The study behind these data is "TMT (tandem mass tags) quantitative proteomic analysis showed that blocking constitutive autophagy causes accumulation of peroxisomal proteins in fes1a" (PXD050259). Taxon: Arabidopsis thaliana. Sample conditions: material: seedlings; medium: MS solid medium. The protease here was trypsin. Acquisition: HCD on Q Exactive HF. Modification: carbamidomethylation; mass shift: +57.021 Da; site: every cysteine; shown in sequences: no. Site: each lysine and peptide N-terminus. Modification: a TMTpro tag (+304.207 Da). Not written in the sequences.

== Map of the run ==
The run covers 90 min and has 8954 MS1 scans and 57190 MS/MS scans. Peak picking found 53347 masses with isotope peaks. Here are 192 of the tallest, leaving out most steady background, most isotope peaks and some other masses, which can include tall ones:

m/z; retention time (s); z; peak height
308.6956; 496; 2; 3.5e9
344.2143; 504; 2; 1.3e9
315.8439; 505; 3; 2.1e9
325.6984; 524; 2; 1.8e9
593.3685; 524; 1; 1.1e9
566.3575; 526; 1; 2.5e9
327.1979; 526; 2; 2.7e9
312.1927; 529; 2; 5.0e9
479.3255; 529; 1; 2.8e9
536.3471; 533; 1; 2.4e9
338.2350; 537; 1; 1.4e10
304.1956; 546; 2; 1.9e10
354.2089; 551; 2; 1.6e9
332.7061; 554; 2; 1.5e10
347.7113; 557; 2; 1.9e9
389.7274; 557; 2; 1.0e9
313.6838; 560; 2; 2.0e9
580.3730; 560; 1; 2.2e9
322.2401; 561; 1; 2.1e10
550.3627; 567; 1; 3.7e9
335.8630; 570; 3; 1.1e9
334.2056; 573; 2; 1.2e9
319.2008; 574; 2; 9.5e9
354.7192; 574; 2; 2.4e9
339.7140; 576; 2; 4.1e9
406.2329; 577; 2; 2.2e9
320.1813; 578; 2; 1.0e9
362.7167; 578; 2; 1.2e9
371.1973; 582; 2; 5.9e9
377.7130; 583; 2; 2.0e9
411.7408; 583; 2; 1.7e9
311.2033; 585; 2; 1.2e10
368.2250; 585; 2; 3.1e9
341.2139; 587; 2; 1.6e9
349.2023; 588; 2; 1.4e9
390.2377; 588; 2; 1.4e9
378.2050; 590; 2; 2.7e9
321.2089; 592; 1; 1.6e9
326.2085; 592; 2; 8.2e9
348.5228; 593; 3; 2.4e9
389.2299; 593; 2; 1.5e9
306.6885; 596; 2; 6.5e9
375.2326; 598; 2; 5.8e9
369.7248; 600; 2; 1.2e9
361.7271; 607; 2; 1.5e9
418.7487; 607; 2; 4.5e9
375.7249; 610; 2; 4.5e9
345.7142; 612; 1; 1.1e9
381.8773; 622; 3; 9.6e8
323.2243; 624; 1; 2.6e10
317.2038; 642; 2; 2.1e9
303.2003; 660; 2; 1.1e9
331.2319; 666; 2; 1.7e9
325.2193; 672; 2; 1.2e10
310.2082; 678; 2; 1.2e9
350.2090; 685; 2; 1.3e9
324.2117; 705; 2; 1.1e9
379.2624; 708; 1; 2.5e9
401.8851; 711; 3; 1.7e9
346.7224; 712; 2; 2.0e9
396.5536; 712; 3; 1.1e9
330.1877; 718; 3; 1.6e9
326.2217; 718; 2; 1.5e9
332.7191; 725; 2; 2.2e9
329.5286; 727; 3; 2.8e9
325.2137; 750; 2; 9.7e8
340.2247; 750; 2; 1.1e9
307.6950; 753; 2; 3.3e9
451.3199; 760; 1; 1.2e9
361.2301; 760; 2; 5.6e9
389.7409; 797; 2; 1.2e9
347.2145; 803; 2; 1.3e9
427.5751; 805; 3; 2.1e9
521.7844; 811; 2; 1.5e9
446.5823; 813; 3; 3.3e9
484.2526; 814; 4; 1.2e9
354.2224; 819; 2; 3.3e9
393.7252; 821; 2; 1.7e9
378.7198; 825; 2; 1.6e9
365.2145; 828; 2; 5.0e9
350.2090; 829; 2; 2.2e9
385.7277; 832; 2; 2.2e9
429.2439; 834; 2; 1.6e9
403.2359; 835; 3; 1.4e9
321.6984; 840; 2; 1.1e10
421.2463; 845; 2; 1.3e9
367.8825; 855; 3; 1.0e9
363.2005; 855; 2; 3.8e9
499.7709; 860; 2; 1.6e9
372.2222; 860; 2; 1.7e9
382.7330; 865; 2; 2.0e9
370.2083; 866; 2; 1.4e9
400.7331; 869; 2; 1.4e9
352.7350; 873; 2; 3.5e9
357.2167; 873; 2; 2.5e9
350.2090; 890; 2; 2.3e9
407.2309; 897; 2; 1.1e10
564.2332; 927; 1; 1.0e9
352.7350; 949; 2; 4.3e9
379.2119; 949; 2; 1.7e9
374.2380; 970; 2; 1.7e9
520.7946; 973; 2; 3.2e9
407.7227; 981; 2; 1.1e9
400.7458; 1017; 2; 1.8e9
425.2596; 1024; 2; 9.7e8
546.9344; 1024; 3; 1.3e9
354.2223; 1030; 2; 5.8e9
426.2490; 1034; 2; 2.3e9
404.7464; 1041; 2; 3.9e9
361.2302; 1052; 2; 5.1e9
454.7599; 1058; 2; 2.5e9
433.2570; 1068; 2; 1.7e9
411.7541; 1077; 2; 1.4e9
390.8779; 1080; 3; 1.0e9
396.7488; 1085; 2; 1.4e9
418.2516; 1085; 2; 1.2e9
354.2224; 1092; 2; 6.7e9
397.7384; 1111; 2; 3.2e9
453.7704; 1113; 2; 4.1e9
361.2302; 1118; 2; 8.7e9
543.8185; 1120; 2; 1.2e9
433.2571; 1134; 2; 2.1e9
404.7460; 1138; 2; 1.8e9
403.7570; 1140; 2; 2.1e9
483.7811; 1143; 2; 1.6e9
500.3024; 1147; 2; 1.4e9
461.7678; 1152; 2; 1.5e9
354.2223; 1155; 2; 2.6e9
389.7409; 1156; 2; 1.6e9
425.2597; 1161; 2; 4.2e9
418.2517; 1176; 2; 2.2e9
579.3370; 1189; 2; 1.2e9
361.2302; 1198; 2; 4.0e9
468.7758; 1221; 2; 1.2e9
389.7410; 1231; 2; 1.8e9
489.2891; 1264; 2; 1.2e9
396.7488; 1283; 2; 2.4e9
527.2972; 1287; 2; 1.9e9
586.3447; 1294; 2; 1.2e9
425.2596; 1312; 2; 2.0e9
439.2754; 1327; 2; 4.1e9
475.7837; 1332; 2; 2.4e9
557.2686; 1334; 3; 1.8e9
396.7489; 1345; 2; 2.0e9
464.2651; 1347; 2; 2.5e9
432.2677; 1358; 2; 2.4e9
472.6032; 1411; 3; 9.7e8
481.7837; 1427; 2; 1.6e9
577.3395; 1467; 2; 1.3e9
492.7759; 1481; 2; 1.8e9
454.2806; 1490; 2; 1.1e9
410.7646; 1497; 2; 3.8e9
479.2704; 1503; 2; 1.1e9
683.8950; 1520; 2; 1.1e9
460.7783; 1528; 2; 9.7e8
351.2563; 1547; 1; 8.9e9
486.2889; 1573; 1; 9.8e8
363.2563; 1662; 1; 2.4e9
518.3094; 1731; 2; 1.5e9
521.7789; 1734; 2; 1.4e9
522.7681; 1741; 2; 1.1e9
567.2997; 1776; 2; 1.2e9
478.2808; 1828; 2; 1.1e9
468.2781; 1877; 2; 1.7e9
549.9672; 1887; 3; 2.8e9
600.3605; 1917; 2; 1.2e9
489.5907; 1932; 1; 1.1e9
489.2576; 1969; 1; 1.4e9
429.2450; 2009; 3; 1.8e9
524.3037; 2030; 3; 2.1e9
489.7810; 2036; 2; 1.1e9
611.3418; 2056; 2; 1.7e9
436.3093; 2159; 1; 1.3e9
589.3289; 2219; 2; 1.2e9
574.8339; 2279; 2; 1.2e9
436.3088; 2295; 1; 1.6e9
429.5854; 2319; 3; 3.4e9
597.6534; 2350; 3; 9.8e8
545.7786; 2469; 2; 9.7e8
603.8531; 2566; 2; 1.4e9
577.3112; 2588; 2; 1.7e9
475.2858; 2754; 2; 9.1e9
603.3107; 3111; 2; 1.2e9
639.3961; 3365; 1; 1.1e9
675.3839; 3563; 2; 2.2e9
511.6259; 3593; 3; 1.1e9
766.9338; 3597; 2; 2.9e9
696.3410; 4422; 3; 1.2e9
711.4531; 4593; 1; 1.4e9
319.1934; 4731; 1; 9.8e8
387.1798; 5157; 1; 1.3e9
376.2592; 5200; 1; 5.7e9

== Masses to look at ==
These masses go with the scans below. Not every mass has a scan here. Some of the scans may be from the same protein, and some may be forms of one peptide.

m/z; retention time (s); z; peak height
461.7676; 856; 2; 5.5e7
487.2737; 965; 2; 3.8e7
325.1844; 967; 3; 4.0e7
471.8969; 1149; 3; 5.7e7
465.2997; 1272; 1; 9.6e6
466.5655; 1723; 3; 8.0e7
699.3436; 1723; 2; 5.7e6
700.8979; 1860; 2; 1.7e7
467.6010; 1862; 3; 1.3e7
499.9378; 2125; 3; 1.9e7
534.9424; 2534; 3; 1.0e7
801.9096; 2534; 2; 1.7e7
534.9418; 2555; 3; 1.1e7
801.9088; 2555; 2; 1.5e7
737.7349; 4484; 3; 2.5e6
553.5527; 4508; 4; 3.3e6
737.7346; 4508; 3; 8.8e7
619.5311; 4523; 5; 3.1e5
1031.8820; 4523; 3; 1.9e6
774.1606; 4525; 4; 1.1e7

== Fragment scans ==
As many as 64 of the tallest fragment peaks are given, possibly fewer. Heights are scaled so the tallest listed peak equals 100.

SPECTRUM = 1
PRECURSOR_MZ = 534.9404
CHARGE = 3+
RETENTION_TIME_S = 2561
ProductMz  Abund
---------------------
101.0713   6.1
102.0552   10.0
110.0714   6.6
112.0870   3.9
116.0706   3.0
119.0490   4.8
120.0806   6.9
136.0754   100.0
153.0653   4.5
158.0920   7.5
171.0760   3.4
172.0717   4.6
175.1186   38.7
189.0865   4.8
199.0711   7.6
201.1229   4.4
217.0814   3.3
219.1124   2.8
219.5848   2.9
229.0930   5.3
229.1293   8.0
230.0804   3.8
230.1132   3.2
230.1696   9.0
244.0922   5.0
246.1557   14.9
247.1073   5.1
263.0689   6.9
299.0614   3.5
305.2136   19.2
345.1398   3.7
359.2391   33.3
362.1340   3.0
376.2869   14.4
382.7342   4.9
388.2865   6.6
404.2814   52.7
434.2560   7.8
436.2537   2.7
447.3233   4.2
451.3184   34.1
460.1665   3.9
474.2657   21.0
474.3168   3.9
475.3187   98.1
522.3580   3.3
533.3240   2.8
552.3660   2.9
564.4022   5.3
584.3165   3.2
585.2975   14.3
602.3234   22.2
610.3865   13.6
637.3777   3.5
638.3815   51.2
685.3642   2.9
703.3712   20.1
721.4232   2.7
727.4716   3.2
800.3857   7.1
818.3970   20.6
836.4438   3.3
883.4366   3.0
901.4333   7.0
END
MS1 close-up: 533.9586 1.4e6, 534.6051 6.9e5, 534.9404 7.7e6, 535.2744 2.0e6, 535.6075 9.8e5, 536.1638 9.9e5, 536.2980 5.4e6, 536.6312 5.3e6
Possible identities:
1. VAYM(+15.99)DTQDIAR, probability 0.99
Protein: hypothetical protein (AT9943_LOCUS17567, A0A7G2F3G0)
Peak annotations:
* 136.08 = Y immonium
* 475.32 = b2
* 404.28 = b1
* 638.38 = b3
* 175.12 = y1
* 359.24 = y3
* 602.32 = y5
* 474.27 = y4
* 818.40 = y7
* 703.37 = y6
* 305.21 = intact tag
* 246.16 = y2
* 376.29 = a1
* 585.30 = y5-NH3
* 610.39 = a3
* 229.13 = y2-NH3
* 199.07 = int DT-H2O
* 158.09 = y1-NH3
* 800.39 = y7-H2O
* 901.43 = y8-CH4SO
* 263.07 = int M(+15.99)D
* 101.07 = Q immonium
* 244.09 = int QD
* 189.09 = int DT-CO
* 447.32 = a2
* 112.09 = R-NH3 immonium
* 460.17 = int DTQD
* 345.14 = int DTQ
* 836.44 = b5-CH4SO
* 217.08 = int DT
* 584.32 = y5-H2O
* 230.11 = int TQ
* 685.36 = y6-H2O
* 721.42 = b4-CH4SO

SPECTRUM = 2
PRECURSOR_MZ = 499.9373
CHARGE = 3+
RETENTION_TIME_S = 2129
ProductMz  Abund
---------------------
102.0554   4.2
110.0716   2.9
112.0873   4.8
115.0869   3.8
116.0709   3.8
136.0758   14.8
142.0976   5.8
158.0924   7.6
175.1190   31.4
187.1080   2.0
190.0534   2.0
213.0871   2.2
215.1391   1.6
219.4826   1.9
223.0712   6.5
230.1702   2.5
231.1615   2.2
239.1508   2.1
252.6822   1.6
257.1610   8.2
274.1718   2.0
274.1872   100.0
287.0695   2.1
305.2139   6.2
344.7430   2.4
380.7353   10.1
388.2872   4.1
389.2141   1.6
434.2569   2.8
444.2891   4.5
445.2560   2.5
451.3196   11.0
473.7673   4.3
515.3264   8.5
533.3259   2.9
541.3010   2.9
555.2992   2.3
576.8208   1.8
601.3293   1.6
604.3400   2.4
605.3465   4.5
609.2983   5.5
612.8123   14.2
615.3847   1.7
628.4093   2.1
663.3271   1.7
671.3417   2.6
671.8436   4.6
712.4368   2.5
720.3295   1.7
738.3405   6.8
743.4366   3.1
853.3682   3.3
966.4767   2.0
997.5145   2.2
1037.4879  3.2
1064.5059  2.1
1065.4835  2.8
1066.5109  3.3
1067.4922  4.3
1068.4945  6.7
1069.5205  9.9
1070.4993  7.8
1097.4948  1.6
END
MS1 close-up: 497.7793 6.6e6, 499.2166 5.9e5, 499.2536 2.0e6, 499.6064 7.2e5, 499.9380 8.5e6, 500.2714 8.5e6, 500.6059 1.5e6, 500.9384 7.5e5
Possible identities:
1. RALDEGYDVR, probability 0.99
Protein: hypothetical protein (AT9943_LOCUS17567, A0A7G2F3G0)
Peak annotations:
* 274.19 = y2
* 175.12 = y1
* 136.08 = Y immonium
* 612.81 = b8++
* 380.74 = b4++
* 515.33 = b2-NH3
* 257.16 = y2-NH3
* 158.09 = y1-NH3
* 738.34 = y6
* 305.21 = intact tag
* 609.30 = y5
* 112.09 = R-NH3 immonium
* 473.77 = b6++
* 102.06 = E immonium
* 853.37 = y7
* 1037.49 = y9
* 743.44 = b4-NH3
* 445.26 = b5++
* 555.30 = b7++
* 231.16 = b1++
* 628.41 = b3-NH3
* 720.33 = y6-H2O
* 389.21 = y3

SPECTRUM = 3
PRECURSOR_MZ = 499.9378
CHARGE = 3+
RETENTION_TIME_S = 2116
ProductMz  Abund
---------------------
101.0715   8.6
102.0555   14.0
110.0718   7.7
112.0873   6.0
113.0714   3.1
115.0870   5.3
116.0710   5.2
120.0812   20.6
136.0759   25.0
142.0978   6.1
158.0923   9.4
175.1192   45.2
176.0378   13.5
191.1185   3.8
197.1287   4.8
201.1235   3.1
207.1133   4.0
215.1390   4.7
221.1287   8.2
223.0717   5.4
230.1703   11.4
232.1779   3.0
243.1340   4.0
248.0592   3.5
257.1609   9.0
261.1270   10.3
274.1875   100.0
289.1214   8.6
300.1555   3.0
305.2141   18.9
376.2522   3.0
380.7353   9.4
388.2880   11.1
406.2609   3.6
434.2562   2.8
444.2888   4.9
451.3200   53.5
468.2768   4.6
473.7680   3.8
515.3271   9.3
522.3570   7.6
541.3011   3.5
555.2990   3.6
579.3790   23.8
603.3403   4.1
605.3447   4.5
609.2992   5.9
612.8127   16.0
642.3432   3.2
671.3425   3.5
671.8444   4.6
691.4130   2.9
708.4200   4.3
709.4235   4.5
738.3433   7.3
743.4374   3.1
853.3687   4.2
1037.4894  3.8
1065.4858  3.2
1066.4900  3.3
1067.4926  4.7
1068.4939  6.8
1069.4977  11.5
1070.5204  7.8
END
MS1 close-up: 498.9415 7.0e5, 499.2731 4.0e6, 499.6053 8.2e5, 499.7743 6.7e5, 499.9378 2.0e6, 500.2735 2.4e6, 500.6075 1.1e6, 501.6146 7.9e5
The same precursor as scan 2 and at about the same time. Shared peaks include that scan's b7++, b8++, y1, y2, y5, y6, y7 and y9.
Possible identities:
1. RALDEGYDVR, probability 0.99
Protein: hypothetical protein (AT9943_LOCUS17567, A0A7G2F3G0)
Peak annotations:
* 274.19 = y2
* 175.12 = y1
* 136.08 = Y immonium
* 305.21 = intact tag
* 612.81 = b8++
* 102.06 = E immonium
* 158.09 = y1-NH3
* 380.74 = b4++
* 515.33 = b2-NH3
* 257.16 = y2-NH3
* 738.34 = y6
* 112.09 = R-NH3 immonium
* 609.30 = y5
* 853.37 = y7
* 473.77 = b6++
* 1037.49 = y9
* 555.30 = b7++
* 743.44 = b4-NH3
* 300.16 = int ALD

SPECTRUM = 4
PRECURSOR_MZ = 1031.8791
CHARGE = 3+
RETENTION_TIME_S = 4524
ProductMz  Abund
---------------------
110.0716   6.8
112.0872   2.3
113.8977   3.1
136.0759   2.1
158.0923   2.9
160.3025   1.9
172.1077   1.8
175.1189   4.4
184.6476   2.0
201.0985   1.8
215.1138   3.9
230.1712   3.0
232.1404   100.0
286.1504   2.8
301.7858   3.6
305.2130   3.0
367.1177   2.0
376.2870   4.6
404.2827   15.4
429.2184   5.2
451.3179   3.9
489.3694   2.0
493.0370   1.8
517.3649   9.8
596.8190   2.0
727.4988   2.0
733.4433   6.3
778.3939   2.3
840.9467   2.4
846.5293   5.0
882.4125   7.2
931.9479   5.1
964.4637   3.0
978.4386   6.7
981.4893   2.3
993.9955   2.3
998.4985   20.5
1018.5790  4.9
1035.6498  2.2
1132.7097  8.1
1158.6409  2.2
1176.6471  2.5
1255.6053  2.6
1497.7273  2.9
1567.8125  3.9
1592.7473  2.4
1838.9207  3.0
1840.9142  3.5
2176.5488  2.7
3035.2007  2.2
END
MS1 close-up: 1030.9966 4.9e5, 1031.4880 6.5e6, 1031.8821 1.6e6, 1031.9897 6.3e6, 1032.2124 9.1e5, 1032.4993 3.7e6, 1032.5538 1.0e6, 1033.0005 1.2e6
Possible identities:
1. ENTEGEYAGLEHEVVPGVVESLK, probability 0.90
Protein: hypothetical protein (AT9943_LOCUS17567, A0A7G2F3G0) (or a close relative)
Peak annotations:
* 1132.71 = y8
* 882.41 = b13++
* 110.07 = H immonium
* 931.95 = b14++
* 451.32 = y1
* 964.46 = b6
* 1497.73 = b11
* 1255.61 = b9
* 981.49 = b15++
* 778.39 = b4
* 1158.64 = y19++
* 1035.65 = y7
* 136.08 = Y immonium

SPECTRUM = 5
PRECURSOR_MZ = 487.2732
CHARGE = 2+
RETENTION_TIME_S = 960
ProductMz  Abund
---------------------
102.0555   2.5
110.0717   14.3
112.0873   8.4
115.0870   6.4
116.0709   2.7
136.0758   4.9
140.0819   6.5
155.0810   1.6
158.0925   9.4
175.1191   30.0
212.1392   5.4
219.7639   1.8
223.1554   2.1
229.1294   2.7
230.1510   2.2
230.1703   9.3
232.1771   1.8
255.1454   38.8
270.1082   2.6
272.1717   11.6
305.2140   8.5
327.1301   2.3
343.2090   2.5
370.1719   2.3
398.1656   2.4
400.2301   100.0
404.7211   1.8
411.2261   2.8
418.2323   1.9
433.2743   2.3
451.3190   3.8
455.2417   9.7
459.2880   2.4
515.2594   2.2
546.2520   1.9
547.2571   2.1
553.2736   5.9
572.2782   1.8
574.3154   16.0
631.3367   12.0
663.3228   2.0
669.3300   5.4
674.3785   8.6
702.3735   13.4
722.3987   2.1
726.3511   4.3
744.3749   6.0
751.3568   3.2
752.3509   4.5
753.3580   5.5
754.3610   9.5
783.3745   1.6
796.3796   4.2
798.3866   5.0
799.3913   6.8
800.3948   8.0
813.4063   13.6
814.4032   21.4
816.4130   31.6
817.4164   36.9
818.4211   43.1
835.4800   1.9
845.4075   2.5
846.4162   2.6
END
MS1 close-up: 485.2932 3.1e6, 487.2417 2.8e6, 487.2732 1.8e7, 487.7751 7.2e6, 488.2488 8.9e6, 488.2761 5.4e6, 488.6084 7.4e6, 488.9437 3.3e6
Possible identities:
1. PGDGAPR, probability 0.99
Protein: hypothetical protein (AT9943_LOCUS17567, A0A7G2F3G0) (or a close relative)
Peak annotations:
* 400.23 = y4
* 255.15 = y2-NH3
* 175.12 = y1
* 574.32 = b3
* 702.37 = b5
* 631.34 = b4
* 272.17 = y2
* 158.09 = y1-NH3
* 674.38 = a5
* 305.21 = intact tag
* 112.09 = R-NH3 immonium
* 343.21 = y3
* 459.29 = b2
* 515.26 = y5
* 572.28 = y6

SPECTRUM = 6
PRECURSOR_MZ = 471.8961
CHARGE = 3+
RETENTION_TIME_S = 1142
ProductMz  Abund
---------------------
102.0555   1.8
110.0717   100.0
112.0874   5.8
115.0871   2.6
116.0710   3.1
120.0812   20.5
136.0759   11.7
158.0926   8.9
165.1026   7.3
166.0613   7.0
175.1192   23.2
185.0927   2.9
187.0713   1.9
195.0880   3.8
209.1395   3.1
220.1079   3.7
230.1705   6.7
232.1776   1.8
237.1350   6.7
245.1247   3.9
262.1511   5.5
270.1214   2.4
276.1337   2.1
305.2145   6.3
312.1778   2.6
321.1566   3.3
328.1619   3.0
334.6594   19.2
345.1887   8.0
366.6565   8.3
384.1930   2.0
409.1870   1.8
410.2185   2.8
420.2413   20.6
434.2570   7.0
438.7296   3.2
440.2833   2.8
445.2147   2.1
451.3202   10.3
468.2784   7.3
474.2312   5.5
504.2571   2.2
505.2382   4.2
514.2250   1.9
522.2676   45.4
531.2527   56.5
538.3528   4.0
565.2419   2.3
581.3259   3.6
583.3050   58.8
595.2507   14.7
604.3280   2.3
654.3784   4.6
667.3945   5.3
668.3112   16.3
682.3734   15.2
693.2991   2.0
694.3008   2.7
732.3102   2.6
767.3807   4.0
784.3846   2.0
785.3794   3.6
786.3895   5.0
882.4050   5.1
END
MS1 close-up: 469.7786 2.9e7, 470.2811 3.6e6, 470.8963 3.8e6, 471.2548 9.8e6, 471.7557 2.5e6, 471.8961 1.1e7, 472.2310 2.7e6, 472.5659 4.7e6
Possible identities:
1. YDVHGEM(+15.99)SR, probability 0.99
Protein: hypothetical protein (AT9943_LOCUS17567, A0A7G2F3G0)
Peak annotations:
* 110.07 = H immonium
* 583.31 = b2
* 531.25 = y5-CH4SO
* 175.12 = y1
* 334.66 = y6-CH4SO++
* 668.31 = y6-CH4SO
* 682.37 = b3
* 595.25 = y5
* 136.08 = Y immonium
* 158.09 = y1-NH3
* 366.66 = y6++
* 345.19 = y3-CH4SO
* 468.28 = b1
* 237.14 = int VH
* 305.21 = intact tag
* 112.09 = R-NH3 immonium
* 474.23 = y4-CH4SO
* 262.15 = y2
* 882.41 = y8-CH4SO
* 654.38 = a3
* 767.38 = y7-CH4SO
* 245.12 = y2-NH3
* 195.09 = int HG
* 438.73 = b5++
* 209.14 = int VH-CO
* 440.28 = a1
* 410.22 = b4++
* 732.31 = y6
* 187.07 = int GE
* 409.19 = y3
* 102.06 = E immonium

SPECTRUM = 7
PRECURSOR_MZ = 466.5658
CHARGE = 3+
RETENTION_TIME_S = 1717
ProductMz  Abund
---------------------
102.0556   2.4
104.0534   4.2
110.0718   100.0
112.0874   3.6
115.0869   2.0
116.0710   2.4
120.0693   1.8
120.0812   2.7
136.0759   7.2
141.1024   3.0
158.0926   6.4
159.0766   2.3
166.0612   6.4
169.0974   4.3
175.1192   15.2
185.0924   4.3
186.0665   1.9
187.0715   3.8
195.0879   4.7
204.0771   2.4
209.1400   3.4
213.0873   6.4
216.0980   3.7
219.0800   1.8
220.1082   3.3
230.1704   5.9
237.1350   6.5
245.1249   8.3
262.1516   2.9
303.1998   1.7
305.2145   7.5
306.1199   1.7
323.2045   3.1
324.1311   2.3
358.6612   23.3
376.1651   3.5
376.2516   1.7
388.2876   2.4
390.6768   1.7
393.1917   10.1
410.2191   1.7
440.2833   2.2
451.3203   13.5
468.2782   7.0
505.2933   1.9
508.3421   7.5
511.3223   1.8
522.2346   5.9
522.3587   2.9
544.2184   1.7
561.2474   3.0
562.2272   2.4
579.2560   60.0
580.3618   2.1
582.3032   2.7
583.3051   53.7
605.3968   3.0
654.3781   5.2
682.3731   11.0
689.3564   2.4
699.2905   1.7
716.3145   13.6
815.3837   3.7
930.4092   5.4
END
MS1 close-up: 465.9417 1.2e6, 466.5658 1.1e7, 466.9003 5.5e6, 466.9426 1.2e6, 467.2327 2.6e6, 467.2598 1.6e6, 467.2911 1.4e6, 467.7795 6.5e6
Compared with scan 6, this peptide measures about 15.99 Da lighter. The peaks in common include that scan's b1, b2, b3, b4++, y1 and y2. Moved by the same mass, divided by the ion's charge: that scan's y3 to 393.19, y5 to 579.26, y6 to 716.31, y6++ to 358.66.
Possible identities:
1. YDVHGEMSR, probability 0.99
Protein: hypothetical protein (AT9943_LOCUS17567, A0A7G2F3G0)
Peak annotations:
* 110.07 = H immonium
* 579.26 = y5
* 583.31 = b2
* 358.66 = y6++
* 175.12 = y1
* 716.31 = y6
* 682.37 = b3
* 393.19 = y3
* 245.12 = y2-NH3
* 305.21 = intact tag
* 136.08 = Y immonium
* 468.28 = b1
* 237.14 = int VH
* 158.09 = y1-NH3
* 522.23 = y4
* 930.41 = y8
* 654.38 = a3
* 195.09 = int HG
* 104.05 = M immonium
* 187.07 = int GE
* 815.38 = y7
* 112.09 = R-NH3 immonium
* 376.17 = y3-NH3
* 209.14 = int VH-CO
* 561.25 = y5-H2O
* 262.15 = y2
* 562.23 = y5-NH3
* 102.06 = E immonium
* 324.13 = int HGE
* 159.08 = int GE-CO
* 440.28 = a1
* 219.08 = int MS
* 410.22 = b4++
* 699.29 = y6-NH3
* 306.12 = int HGE-H2O

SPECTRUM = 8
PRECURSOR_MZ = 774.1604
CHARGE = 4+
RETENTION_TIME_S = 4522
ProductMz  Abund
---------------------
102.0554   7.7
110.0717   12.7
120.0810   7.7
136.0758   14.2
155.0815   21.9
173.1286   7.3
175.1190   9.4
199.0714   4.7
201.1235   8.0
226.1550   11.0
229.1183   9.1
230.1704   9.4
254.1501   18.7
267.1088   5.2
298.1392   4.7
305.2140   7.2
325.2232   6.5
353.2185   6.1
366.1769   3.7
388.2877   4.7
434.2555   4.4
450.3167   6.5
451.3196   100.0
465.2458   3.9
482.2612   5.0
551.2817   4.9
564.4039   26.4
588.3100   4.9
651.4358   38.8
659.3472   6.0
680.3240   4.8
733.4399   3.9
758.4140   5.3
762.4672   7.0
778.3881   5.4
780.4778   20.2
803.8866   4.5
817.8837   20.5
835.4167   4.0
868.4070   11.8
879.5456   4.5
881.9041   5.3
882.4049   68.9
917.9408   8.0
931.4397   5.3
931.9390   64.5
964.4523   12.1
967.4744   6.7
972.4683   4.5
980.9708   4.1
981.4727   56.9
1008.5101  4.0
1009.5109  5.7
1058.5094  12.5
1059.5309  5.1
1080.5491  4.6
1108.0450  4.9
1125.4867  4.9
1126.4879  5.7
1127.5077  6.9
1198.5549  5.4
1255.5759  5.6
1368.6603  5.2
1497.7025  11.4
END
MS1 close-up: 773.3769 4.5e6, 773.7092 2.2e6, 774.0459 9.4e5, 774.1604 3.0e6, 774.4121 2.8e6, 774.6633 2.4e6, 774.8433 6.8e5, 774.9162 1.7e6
Same neutral mass as scan 4, in a different charge state and at about the same time. The peaks in common include scan 4's b4, b6, b11, b13++, b14++, b15++ and y1.
Possible identities:
1. ENTEGEYAGLEHEVVPGVVESLK, probability 0.99
Protein: hypothetical protein (AT9943_LOCUS17567, A0A7G2F3G0) (or a close relative)
Peak annotations:
* 451.32 = y1
* 882.40 = b13++
* 931.94 = b14++
* 981.47 = b15++
* 651.44 = y3
* 564.40 = y2
* 155.08 = int PG
* 817.88 = b12++
* 780.48 = y4
* 254.15 = int VPG
* 136.08 = Y immonium
* 110.07 = H immonium
* 1058.51 = b17++
* 964.45 = b6
* 1497.70 = b11
* 229.12 = int EV
* 201.12 = int SL
* 102.06 = E immonium
* 173.13 = int SL-CO
* 305.21 = intact tag
* 762.47 = y4-H2O
* 1127.51 = b7
* 353.22 = int VVPG
* 1255.58 = b9
* 778.39 = b4
* 1198.55 = b8
* 267.11 = int EH
* 1368.66 = b10
* 482.26 = int PGVVE
* 1108.05 = b18++
* 879.55 = y5
* 972.47 = b15-H2O++
* 434.26 = b1
* 835.42 = b5
* 465.25 = int HEVV
* 366.18 = int HEV

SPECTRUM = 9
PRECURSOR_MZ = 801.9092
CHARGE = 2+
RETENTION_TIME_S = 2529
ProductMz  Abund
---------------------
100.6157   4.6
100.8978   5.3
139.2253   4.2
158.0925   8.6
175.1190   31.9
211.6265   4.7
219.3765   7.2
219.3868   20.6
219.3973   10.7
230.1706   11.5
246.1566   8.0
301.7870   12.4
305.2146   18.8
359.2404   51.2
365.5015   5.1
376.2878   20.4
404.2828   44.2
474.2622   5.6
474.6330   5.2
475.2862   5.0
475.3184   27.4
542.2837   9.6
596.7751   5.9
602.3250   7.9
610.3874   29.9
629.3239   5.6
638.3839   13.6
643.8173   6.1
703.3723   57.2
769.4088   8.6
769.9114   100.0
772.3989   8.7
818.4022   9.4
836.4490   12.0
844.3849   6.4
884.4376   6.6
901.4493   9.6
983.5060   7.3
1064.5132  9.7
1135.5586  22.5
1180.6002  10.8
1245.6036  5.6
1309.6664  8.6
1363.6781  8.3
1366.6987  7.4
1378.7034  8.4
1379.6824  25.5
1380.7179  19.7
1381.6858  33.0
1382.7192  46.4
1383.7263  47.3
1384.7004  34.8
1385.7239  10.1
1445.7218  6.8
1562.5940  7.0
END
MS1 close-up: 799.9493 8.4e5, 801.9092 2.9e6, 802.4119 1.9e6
Same neutral mass as scan 1, at another charge. Recurring here: scan 1's b3, y1, y2, y3, y4, y5, y6 and y7.
Possible identities:
1. VAYM(+15.99)DTQDIAR, probability 0.99
Protein: hypothetical protein (AT9943_LOCUS17567, A0A7G2F3G0)
Peak annotations:
* 769.91 = p-CH4SO++
* 703.37 = y6
* 359.24 = y3
* 404.28 = b1
* 175.12 = y1
* 610.39 = a3
* 475.32 = b2
* 376.29 = a1
* 305.21 = intact tag
* 638.38 = b3
* 836.45 = b5-CH4SO
* 818.40 = y7
* 158.09 = y1-NH3
* 246.16 = y2
* 602.33 = y5
* 474.26 = y4

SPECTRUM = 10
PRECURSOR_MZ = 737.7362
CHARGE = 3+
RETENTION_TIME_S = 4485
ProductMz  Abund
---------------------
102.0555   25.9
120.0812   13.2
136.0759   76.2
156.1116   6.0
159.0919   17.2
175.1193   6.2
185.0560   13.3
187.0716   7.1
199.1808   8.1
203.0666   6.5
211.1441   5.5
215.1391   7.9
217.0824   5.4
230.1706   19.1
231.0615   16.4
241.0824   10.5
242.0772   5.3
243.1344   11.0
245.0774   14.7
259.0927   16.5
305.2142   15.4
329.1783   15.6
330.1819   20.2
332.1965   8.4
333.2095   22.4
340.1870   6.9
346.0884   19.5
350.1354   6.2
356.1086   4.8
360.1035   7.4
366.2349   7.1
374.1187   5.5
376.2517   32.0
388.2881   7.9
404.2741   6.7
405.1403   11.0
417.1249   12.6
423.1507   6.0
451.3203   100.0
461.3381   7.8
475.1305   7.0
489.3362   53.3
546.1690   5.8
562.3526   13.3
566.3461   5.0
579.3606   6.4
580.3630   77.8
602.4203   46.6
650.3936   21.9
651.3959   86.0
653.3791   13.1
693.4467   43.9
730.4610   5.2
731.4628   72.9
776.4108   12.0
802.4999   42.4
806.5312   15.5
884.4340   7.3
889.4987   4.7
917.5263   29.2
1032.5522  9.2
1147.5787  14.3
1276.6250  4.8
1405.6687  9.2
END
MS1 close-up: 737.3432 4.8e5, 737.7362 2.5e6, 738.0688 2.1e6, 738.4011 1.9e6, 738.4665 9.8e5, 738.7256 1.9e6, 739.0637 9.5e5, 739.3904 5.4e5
Possible identities:
1. AILEADDDEELLEK, probability 0.99
Protein: Thylakoid lumenal 16.5 kDa protein, chloroplastic (At4g02530, O22773)
Peak annotations:
* 451.32 = y1
* 580.36 = y2
* 731.46 = b4
* 489.34 = b2
* 602.42 = b3
* 693.45 = y3
* 802.50 = b5
* 376.25 = b1
* 917.53 = b6
* 102.06 = E immonium
* 346.09 = int DDD
* 259.09 = int EE
* 231.06 = int DD
* 806.53 = y4
* 305.21 = intact tag
* 245.08 = int DE
* 1147.58 = b8
* 562.35 = y2-H2O
* 417.12 = int ADDD
* 243.13 = int LE
* 241.08 = int EE-H2O
* 1032.55 = b7
* 1405.67 = b10
* 215.14 = int LE-CO
* 461.34 = a2
* 360.10 = int DDE
* 187.07 = int AD
* 475.13 = int DDDE
* 203.07 = int DD-CO
* 374.12 = int DEE
* 217.08 = int DE-CO
* 356.11 = int DEE-H2O
* 1276.63 = b9

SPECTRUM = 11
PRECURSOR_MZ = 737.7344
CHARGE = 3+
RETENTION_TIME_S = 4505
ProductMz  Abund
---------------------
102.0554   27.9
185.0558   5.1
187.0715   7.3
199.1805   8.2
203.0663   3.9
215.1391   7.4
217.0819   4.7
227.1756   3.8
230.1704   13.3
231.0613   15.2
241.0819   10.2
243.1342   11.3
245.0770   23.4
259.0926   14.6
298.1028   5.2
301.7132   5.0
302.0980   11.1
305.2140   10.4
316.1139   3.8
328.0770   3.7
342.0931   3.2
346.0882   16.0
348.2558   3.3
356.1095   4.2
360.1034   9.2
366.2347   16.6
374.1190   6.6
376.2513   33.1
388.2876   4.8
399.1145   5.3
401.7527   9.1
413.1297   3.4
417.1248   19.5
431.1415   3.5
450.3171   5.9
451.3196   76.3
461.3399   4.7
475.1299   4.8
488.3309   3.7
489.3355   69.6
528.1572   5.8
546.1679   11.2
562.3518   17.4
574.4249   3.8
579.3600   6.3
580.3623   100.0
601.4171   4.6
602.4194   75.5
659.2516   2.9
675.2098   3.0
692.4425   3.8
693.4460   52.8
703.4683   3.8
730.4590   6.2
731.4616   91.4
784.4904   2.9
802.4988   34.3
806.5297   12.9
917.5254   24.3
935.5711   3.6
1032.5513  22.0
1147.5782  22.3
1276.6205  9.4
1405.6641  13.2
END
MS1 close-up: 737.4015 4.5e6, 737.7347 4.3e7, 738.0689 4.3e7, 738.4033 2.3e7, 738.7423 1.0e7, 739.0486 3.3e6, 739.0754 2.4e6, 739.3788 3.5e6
The same precursor as scan 10 and at about the same time. Recurring here: that scan's b7, b8, b9, b10, y1, y2, y3 and y4.
Possible identities:
1. AILEADDDEELLEK, probability 0.99
Protein: Thylakoid lumenal 16.5 kDa protein, chloroplastic (At4g02530, O22773)
Peak annotations:
* 580.36 = y2
* 731.46 = b4
* 451.32 = y1
* 602.42 = b3
* 489.34 = b2
* 693.45 = y3
* 802.50 = b5
* 376.25 = b1
* 102.06 = E immonium
* 917.53 = b6
* 245.08 = int DE
* 1147.58 = b8
* 1032.55 = b7
* 417.12 = int ADDD
* 562.35 = y2-H2O
* 346.09 = int DDD
* 231.06 = int DD
* 259.09 = int EE
* 1405.66 = b10
* 806.53 = y4
* 243.13 = int LE
* 302.10 = int ADD
* 305.21 = intact tag
* 241.08 = int EE-H2O
* 1276.62 = b9
* 360.10 = int DDE
* 199.18 = int IL-CO
* 215.14 = int LE-CO
* 187.07 = int AD
* 374.12 = int DEE
* 298.10 = int EAD-H2O
* 475.13 = int DDDE
* 217.08 = int DE-CO
* 461.34 = a2
* 356.11 = int DEE-H2O
* 203.07 = int DD-CO
* 316.11 = int EAD
* 703.47 = a4
* 574.42 = a3
* 227.18 = int IL
* 935.57 = y5
* 431.14 = int EADD
* 348.26 = a1
* 342.09 = int DDE-H2O
* 784.49 = b5-H2O

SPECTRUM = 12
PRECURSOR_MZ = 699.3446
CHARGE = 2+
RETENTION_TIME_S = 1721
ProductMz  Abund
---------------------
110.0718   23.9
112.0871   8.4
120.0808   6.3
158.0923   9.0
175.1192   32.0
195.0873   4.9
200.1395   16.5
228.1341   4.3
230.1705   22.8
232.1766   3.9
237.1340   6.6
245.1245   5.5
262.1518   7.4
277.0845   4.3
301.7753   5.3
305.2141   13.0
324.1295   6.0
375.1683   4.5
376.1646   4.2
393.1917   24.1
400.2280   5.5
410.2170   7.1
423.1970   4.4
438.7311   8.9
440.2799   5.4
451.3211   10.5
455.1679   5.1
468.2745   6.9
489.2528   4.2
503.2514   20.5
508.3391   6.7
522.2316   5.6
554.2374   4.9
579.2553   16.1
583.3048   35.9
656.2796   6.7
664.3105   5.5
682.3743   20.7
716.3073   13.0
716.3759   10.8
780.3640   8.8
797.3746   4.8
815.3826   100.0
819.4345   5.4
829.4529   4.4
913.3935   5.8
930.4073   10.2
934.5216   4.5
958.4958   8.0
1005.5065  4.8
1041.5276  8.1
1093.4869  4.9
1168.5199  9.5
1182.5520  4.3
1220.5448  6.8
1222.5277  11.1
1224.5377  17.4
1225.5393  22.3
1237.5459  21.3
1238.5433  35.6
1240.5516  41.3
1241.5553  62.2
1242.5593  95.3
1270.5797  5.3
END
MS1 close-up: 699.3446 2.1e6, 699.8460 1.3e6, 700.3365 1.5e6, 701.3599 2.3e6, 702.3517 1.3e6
The same neutral mass as scan 7, in a different charge state and at about the same time. Recurring here: scan 7's y1, y2, y3, y4, y5, y6, y7 and y8.
Possible identities:
1. YDVHGEMSR, probability 0.99
Protein: hypothetical protein (AT9943_LOCUS17567, A0A7G2F3G0)
Peak annotations:
* 815.38 = y7
* 583.30 = b2
* 175.12 = y1
* 393.19 = y3
* 110.07 = H immonium
* 682.37 = b3
* 503.25 = b6++
* 579.26 = y5
* 305.21 = intact tag
* 716.31 = y6
* 930.41 = y8
* 158.09 = y1-NH3
* 438.73 = b5++
* 112.09 = R-NH3 immonium
* 262.15 = y2
* 410.22 = b4++
* 468.27 = b1
* 237.13 = int VH
* 324.13 = int HGE
* 913.39 = y8-NH3
* 522.23 = y4
* 245.12 = y2-NH3
* 440.28 = a1
* 819.43 = b4
* 455.17 = int HGEM
* 195.09 = int HG
* 1005.51 = b6
* 797.37 = y7-H2O
* 423.20 = int VHGE
* 376.16 = y3-NH3

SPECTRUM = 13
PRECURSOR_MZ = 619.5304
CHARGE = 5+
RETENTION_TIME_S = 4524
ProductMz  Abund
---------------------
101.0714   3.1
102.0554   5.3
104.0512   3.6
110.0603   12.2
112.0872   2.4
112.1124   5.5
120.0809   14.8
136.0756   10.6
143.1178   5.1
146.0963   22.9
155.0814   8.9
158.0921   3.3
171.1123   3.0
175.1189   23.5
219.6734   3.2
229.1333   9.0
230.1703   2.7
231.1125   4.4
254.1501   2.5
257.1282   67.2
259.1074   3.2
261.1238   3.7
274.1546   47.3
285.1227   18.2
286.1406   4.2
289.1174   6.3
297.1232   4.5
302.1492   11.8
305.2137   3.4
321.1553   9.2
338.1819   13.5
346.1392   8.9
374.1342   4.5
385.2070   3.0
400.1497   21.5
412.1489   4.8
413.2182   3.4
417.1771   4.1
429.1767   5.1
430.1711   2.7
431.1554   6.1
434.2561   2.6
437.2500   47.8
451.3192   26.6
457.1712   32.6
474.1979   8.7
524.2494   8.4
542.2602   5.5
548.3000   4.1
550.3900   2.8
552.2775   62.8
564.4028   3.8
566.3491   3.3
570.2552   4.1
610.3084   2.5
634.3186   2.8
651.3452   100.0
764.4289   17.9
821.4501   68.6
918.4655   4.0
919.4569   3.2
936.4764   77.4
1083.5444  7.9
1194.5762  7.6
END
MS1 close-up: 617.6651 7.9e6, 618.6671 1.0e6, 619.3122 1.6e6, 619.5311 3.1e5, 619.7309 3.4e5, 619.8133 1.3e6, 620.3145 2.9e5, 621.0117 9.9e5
The same neutral mass as scan 8, at another charge and at about the same time. The peaks in common include that scan's b1, y1 and y2.
Possible identities:
1. ENTEGEYAGLEHEVVPGVVESLK, probability 0.60
Protein: hypothetical protein (AT9943_LOCUS17567, A0A7G2F3G0) (or a close relative), if the peptide is right
Peak annotations:
* 451.32 = y1
* 136.08 = Y immonium
* 102.06 = E immonium
* 548.30 = b2
* 564.40 = y2
* 305.21 = intact tag
* 434.26 = b1

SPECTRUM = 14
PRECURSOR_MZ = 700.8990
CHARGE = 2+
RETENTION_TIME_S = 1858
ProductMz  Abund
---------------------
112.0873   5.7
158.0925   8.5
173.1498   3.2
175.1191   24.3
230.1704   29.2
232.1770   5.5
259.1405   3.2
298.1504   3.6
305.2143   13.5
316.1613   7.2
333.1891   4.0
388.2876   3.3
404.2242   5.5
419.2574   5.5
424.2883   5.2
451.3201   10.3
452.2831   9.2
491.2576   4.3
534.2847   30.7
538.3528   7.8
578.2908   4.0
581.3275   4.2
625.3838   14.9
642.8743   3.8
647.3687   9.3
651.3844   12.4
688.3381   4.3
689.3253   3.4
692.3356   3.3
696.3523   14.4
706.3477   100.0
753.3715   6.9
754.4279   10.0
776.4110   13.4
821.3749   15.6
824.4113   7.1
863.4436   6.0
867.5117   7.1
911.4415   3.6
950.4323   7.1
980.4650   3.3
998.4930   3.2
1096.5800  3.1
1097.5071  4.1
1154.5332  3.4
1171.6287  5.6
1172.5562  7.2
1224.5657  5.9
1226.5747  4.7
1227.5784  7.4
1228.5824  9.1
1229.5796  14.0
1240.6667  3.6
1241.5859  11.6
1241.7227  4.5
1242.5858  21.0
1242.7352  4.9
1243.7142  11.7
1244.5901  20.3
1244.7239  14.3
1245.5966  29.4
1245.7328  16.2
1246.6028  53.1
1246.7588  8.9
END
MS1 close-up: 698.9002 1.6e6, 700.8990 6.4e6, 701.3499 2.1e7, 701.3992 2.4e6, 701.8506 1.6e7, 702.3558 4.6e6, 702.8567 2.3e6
Possible identities:
1. NDIESSK, probability 0.85
2. NDLESSK, probability 0.10
Leucine and isoleucine cannot be told apart here.
Protein: Thylakoid lumenal 16.5 kDa protein, chloroplastic (At4g02530, O22773)
Peak annotations for the leading candidate:
* 534.28 = b2
* 625.38 = y3
* 305.21 = intact tag
* 776.41 = b4
* 451.32 = y1
* 754.43 = y4
* 647.37 = b3
* 538.35 = y2
* 867.51 = y5
* 863.44 = b5
* 419.26 = b1
Looks chimeric with: FEDGASSAGTR, 2+, precursor 701.35. Ions: y1 175.12, y3 333.19, y4 404.22, y5 491.26, y6 578.29, b2 581.33, b3 696.35, y8 706.35, b4 753.37, y9 821.37, b5 824.41, b6 911.44, b10 1227.58

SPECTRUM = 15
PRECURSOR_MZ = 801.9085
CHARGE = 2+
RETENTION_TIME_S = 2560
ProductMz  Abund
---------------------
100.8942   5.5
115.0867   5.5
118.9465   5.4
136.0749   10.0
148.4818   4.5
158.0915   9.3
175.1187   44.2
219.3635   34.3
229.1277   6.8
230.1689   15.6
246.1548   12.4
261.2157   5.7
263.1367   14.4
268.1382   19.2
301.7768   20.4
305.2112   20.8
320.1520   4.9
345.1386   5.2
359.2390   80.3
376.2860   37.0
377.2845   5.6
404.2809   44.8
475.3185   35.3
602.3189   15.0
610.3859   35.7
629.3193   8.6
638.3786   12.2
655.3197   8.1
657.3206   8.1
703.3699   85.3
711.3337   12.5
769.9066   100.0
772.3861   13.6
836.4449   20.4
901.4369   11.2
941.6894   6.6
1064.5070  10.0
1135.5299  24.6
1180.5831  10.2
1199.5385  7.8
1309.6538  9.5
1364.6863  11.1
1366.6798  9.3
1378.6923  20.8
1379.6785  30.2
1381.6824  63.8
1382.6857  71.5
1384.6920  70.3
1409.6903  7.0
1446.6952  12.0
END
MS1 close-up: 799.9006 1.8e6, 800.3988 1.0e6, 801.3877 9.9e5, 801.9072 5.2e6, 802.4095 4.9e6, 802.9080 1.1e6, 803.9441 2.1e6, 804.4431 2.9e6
Same precursor as scan 9. The peaks in common include that scan's b1, b2, b3, y1, y2, y3, y5 and y6.
Possible identities:
1. VAYM(+15.99)DTQDIAR, probability 0.99
Protein: hypothetical protein (AT9943_LOCUS17567, A0A7G2F3G0)
Peak annotations:
* 769.91 = p-CH4SO++
* 703.37 = y6
* 359.24 = y3
* 404.28 = b1
* 175.12 = y1
* 376.29 = a1
* 610.39 = a3
* 475.32 = b2
* 1135.53 = y10-CH4SO
* 305.21 = intact tag
* 836.44 = b5-CH4SO
* 602.32 = y5
* 246.15 = y2
* 638.38 = b3
* 901.44 = y8-CH4SO
* 1364.69 = b10-CH4SO
* 136.07 = Y immonium
* 158.09 = y1-NH3
* 1199.54 = y10
* 229.13 = y2-NH3
* 345.14 = int DTQ

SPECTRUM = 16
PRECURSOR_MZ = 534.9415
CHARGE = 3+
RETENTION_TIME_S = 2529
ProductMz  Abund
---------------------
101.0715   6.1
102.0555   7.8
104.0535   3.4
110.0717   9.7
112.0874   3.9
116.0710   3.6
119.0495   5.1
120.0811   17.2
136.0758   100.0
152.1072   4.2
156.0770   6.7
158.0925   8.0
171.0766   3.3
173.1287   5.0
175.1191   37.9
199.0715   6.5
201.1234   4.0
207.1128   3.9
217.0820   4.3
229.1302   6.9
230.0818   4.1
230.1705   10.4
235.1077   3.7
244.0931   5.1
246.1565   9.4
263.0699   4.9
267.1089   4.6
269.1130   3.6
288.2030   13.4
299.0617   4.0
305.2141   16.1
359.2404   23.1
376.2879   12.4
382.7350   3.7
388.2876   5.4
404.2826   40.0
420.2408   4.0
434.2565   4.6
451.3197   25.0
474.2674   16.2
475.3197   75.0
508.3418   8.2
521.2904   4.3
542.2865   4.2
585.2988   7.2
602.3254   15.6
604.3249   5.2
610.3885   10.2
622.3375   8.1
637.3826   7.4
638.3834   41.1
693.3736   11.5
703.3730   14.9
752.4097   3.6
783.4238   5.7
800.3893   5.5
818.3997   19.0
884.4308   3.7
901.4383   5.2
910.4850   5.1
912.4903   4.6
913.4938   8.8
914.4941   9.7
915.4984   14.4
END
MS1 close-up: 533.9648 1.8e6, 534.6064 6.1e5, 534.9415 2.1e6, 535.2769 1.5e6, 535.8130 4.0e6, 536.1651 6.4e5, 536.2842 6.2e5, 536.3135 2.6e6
Same neutral mass as scan 15, at another charge. The peaks in common include that scan's b1, b2, b3, y1, y2, y3, y5 and y6.
Possible identities:
1. VAYM(+15.99)DTQDIAR, probability 0.99
Protein: hypothetical protein (AT9943_LOCUS17567, A0A7G2F3G0)
Peak annotations:
* 136.08 = Y immonium
* 475.32 = b2
* 638.38 = b3
* 404.28 = b1
* 175.12 = y1
* 359.24 = y3
* 818.40 = y7
* 474.27 = y4
* 305.21 = intact tag
* 602.33 = y5
* 703.37 = y6
* 376.29 = a1
* 610.39 = a3
* 246.16 = y2
* 158.09 = y1-NH3
* 585.30 = y5-NH3
* 229.13 = y2-NH3
* 199.07 = int DT-H2O
* 101.07 = Q immonium
* 800.39 = y7-H2O
* 901.44 = y8-CH4SO
* 244.09 = int QD
* 263.07 = int M(+15.99)D
* 217.08 = int DT
* 207.11 = int AY-CO
* 112.09 = R-NH3 immonium
* 235.11 = int AY
* 104.05 = M immonium

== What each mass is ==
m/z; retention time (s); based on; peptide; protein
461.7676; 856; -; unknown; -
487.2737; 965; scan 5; PGDGAPR; hypothetical protein (A0A7G2F3G0) (or a close relative)
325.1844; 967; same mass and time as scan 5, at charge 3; PGDGAPR; hypothetical protein (A0A7G2F3G0) (or a close relative)
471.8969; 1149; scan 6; YDVHGEM(+15.99)SR; hypothetical protein (A0A7G2F3G0)
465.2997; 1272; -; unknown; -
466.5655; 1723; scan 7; YDVHGEMSR; hypothetical protein (A0A7G2F3G0)
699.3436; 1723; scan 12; YDVHGEMSR; hypothetical protein (A0A7G2F3G0)
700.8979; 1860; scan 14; NDIESSK; At4g02530
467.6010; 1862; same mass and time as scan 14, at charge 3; NDIESSK; At4g02530
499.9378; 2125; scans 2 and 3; RALDEGYDVR; hypothetical protein (A0A7G2F3G0)
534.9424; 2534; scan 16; VAYM(+15.99)DTQDIAR; hypothetical protein (A0A7G2F3G0)
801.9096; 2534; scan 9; VAYM(+15.99)DTQDIAR; hypothetical protein (A0A7G2F3G0)
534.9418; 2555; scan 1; VAYM(+15.99)DTQDIAR; hypothetical protein (A0A7G2F3G0)
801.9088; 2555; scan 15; VAYM(+15.99)DTQDIAR; hypothetical protein (A0A7G2F3G0)
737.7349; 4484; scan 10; AILEADDDEELLEK; At4g02530
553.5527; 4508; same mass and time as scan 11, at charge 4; AILEADDDEELLEK; At4g02530
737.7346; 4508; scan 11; AILEADDDEELLEK; At4g02530
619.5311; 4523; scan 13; ENTEGEYAGLEHEVVPGVVESLK (uncertain); hypothetical protein (A0A7G2F3G0) (or a close relative), if the peptide is right
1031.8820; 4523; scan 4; ENTEGEYAGLEHEVVPGVVESLK; hypothetical protein (A0A7G2F3G0) (or a close relative)
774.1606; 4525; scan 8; ENTEGEYAGLEHEVVPGVVESLK; hypothetical protein (A0A7G2F3G0) (or a close relative)

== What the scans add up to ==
- Scans 1, 2, 3, 4, 5, 6, 7, 8, 9, 12, 15 and 16: 5 peptides of hypothetical protein (AT9943_LOCUS17567, A0A7G2F3G0). These scans cover residues 32-38, 72-80, 148-170, 455-464 and 609-619 of its 752 residues. 2 of the peptides could also come from a close relative. Scan 13 may belong here too.
- Scans 10, 11 and 14: 2 peptides of Thylakoid lumenal 16.5 kDa protein, chloroplastic (At4g02530, O22773). These scans cover residues 74-87 and 184-190 of its 216 residues.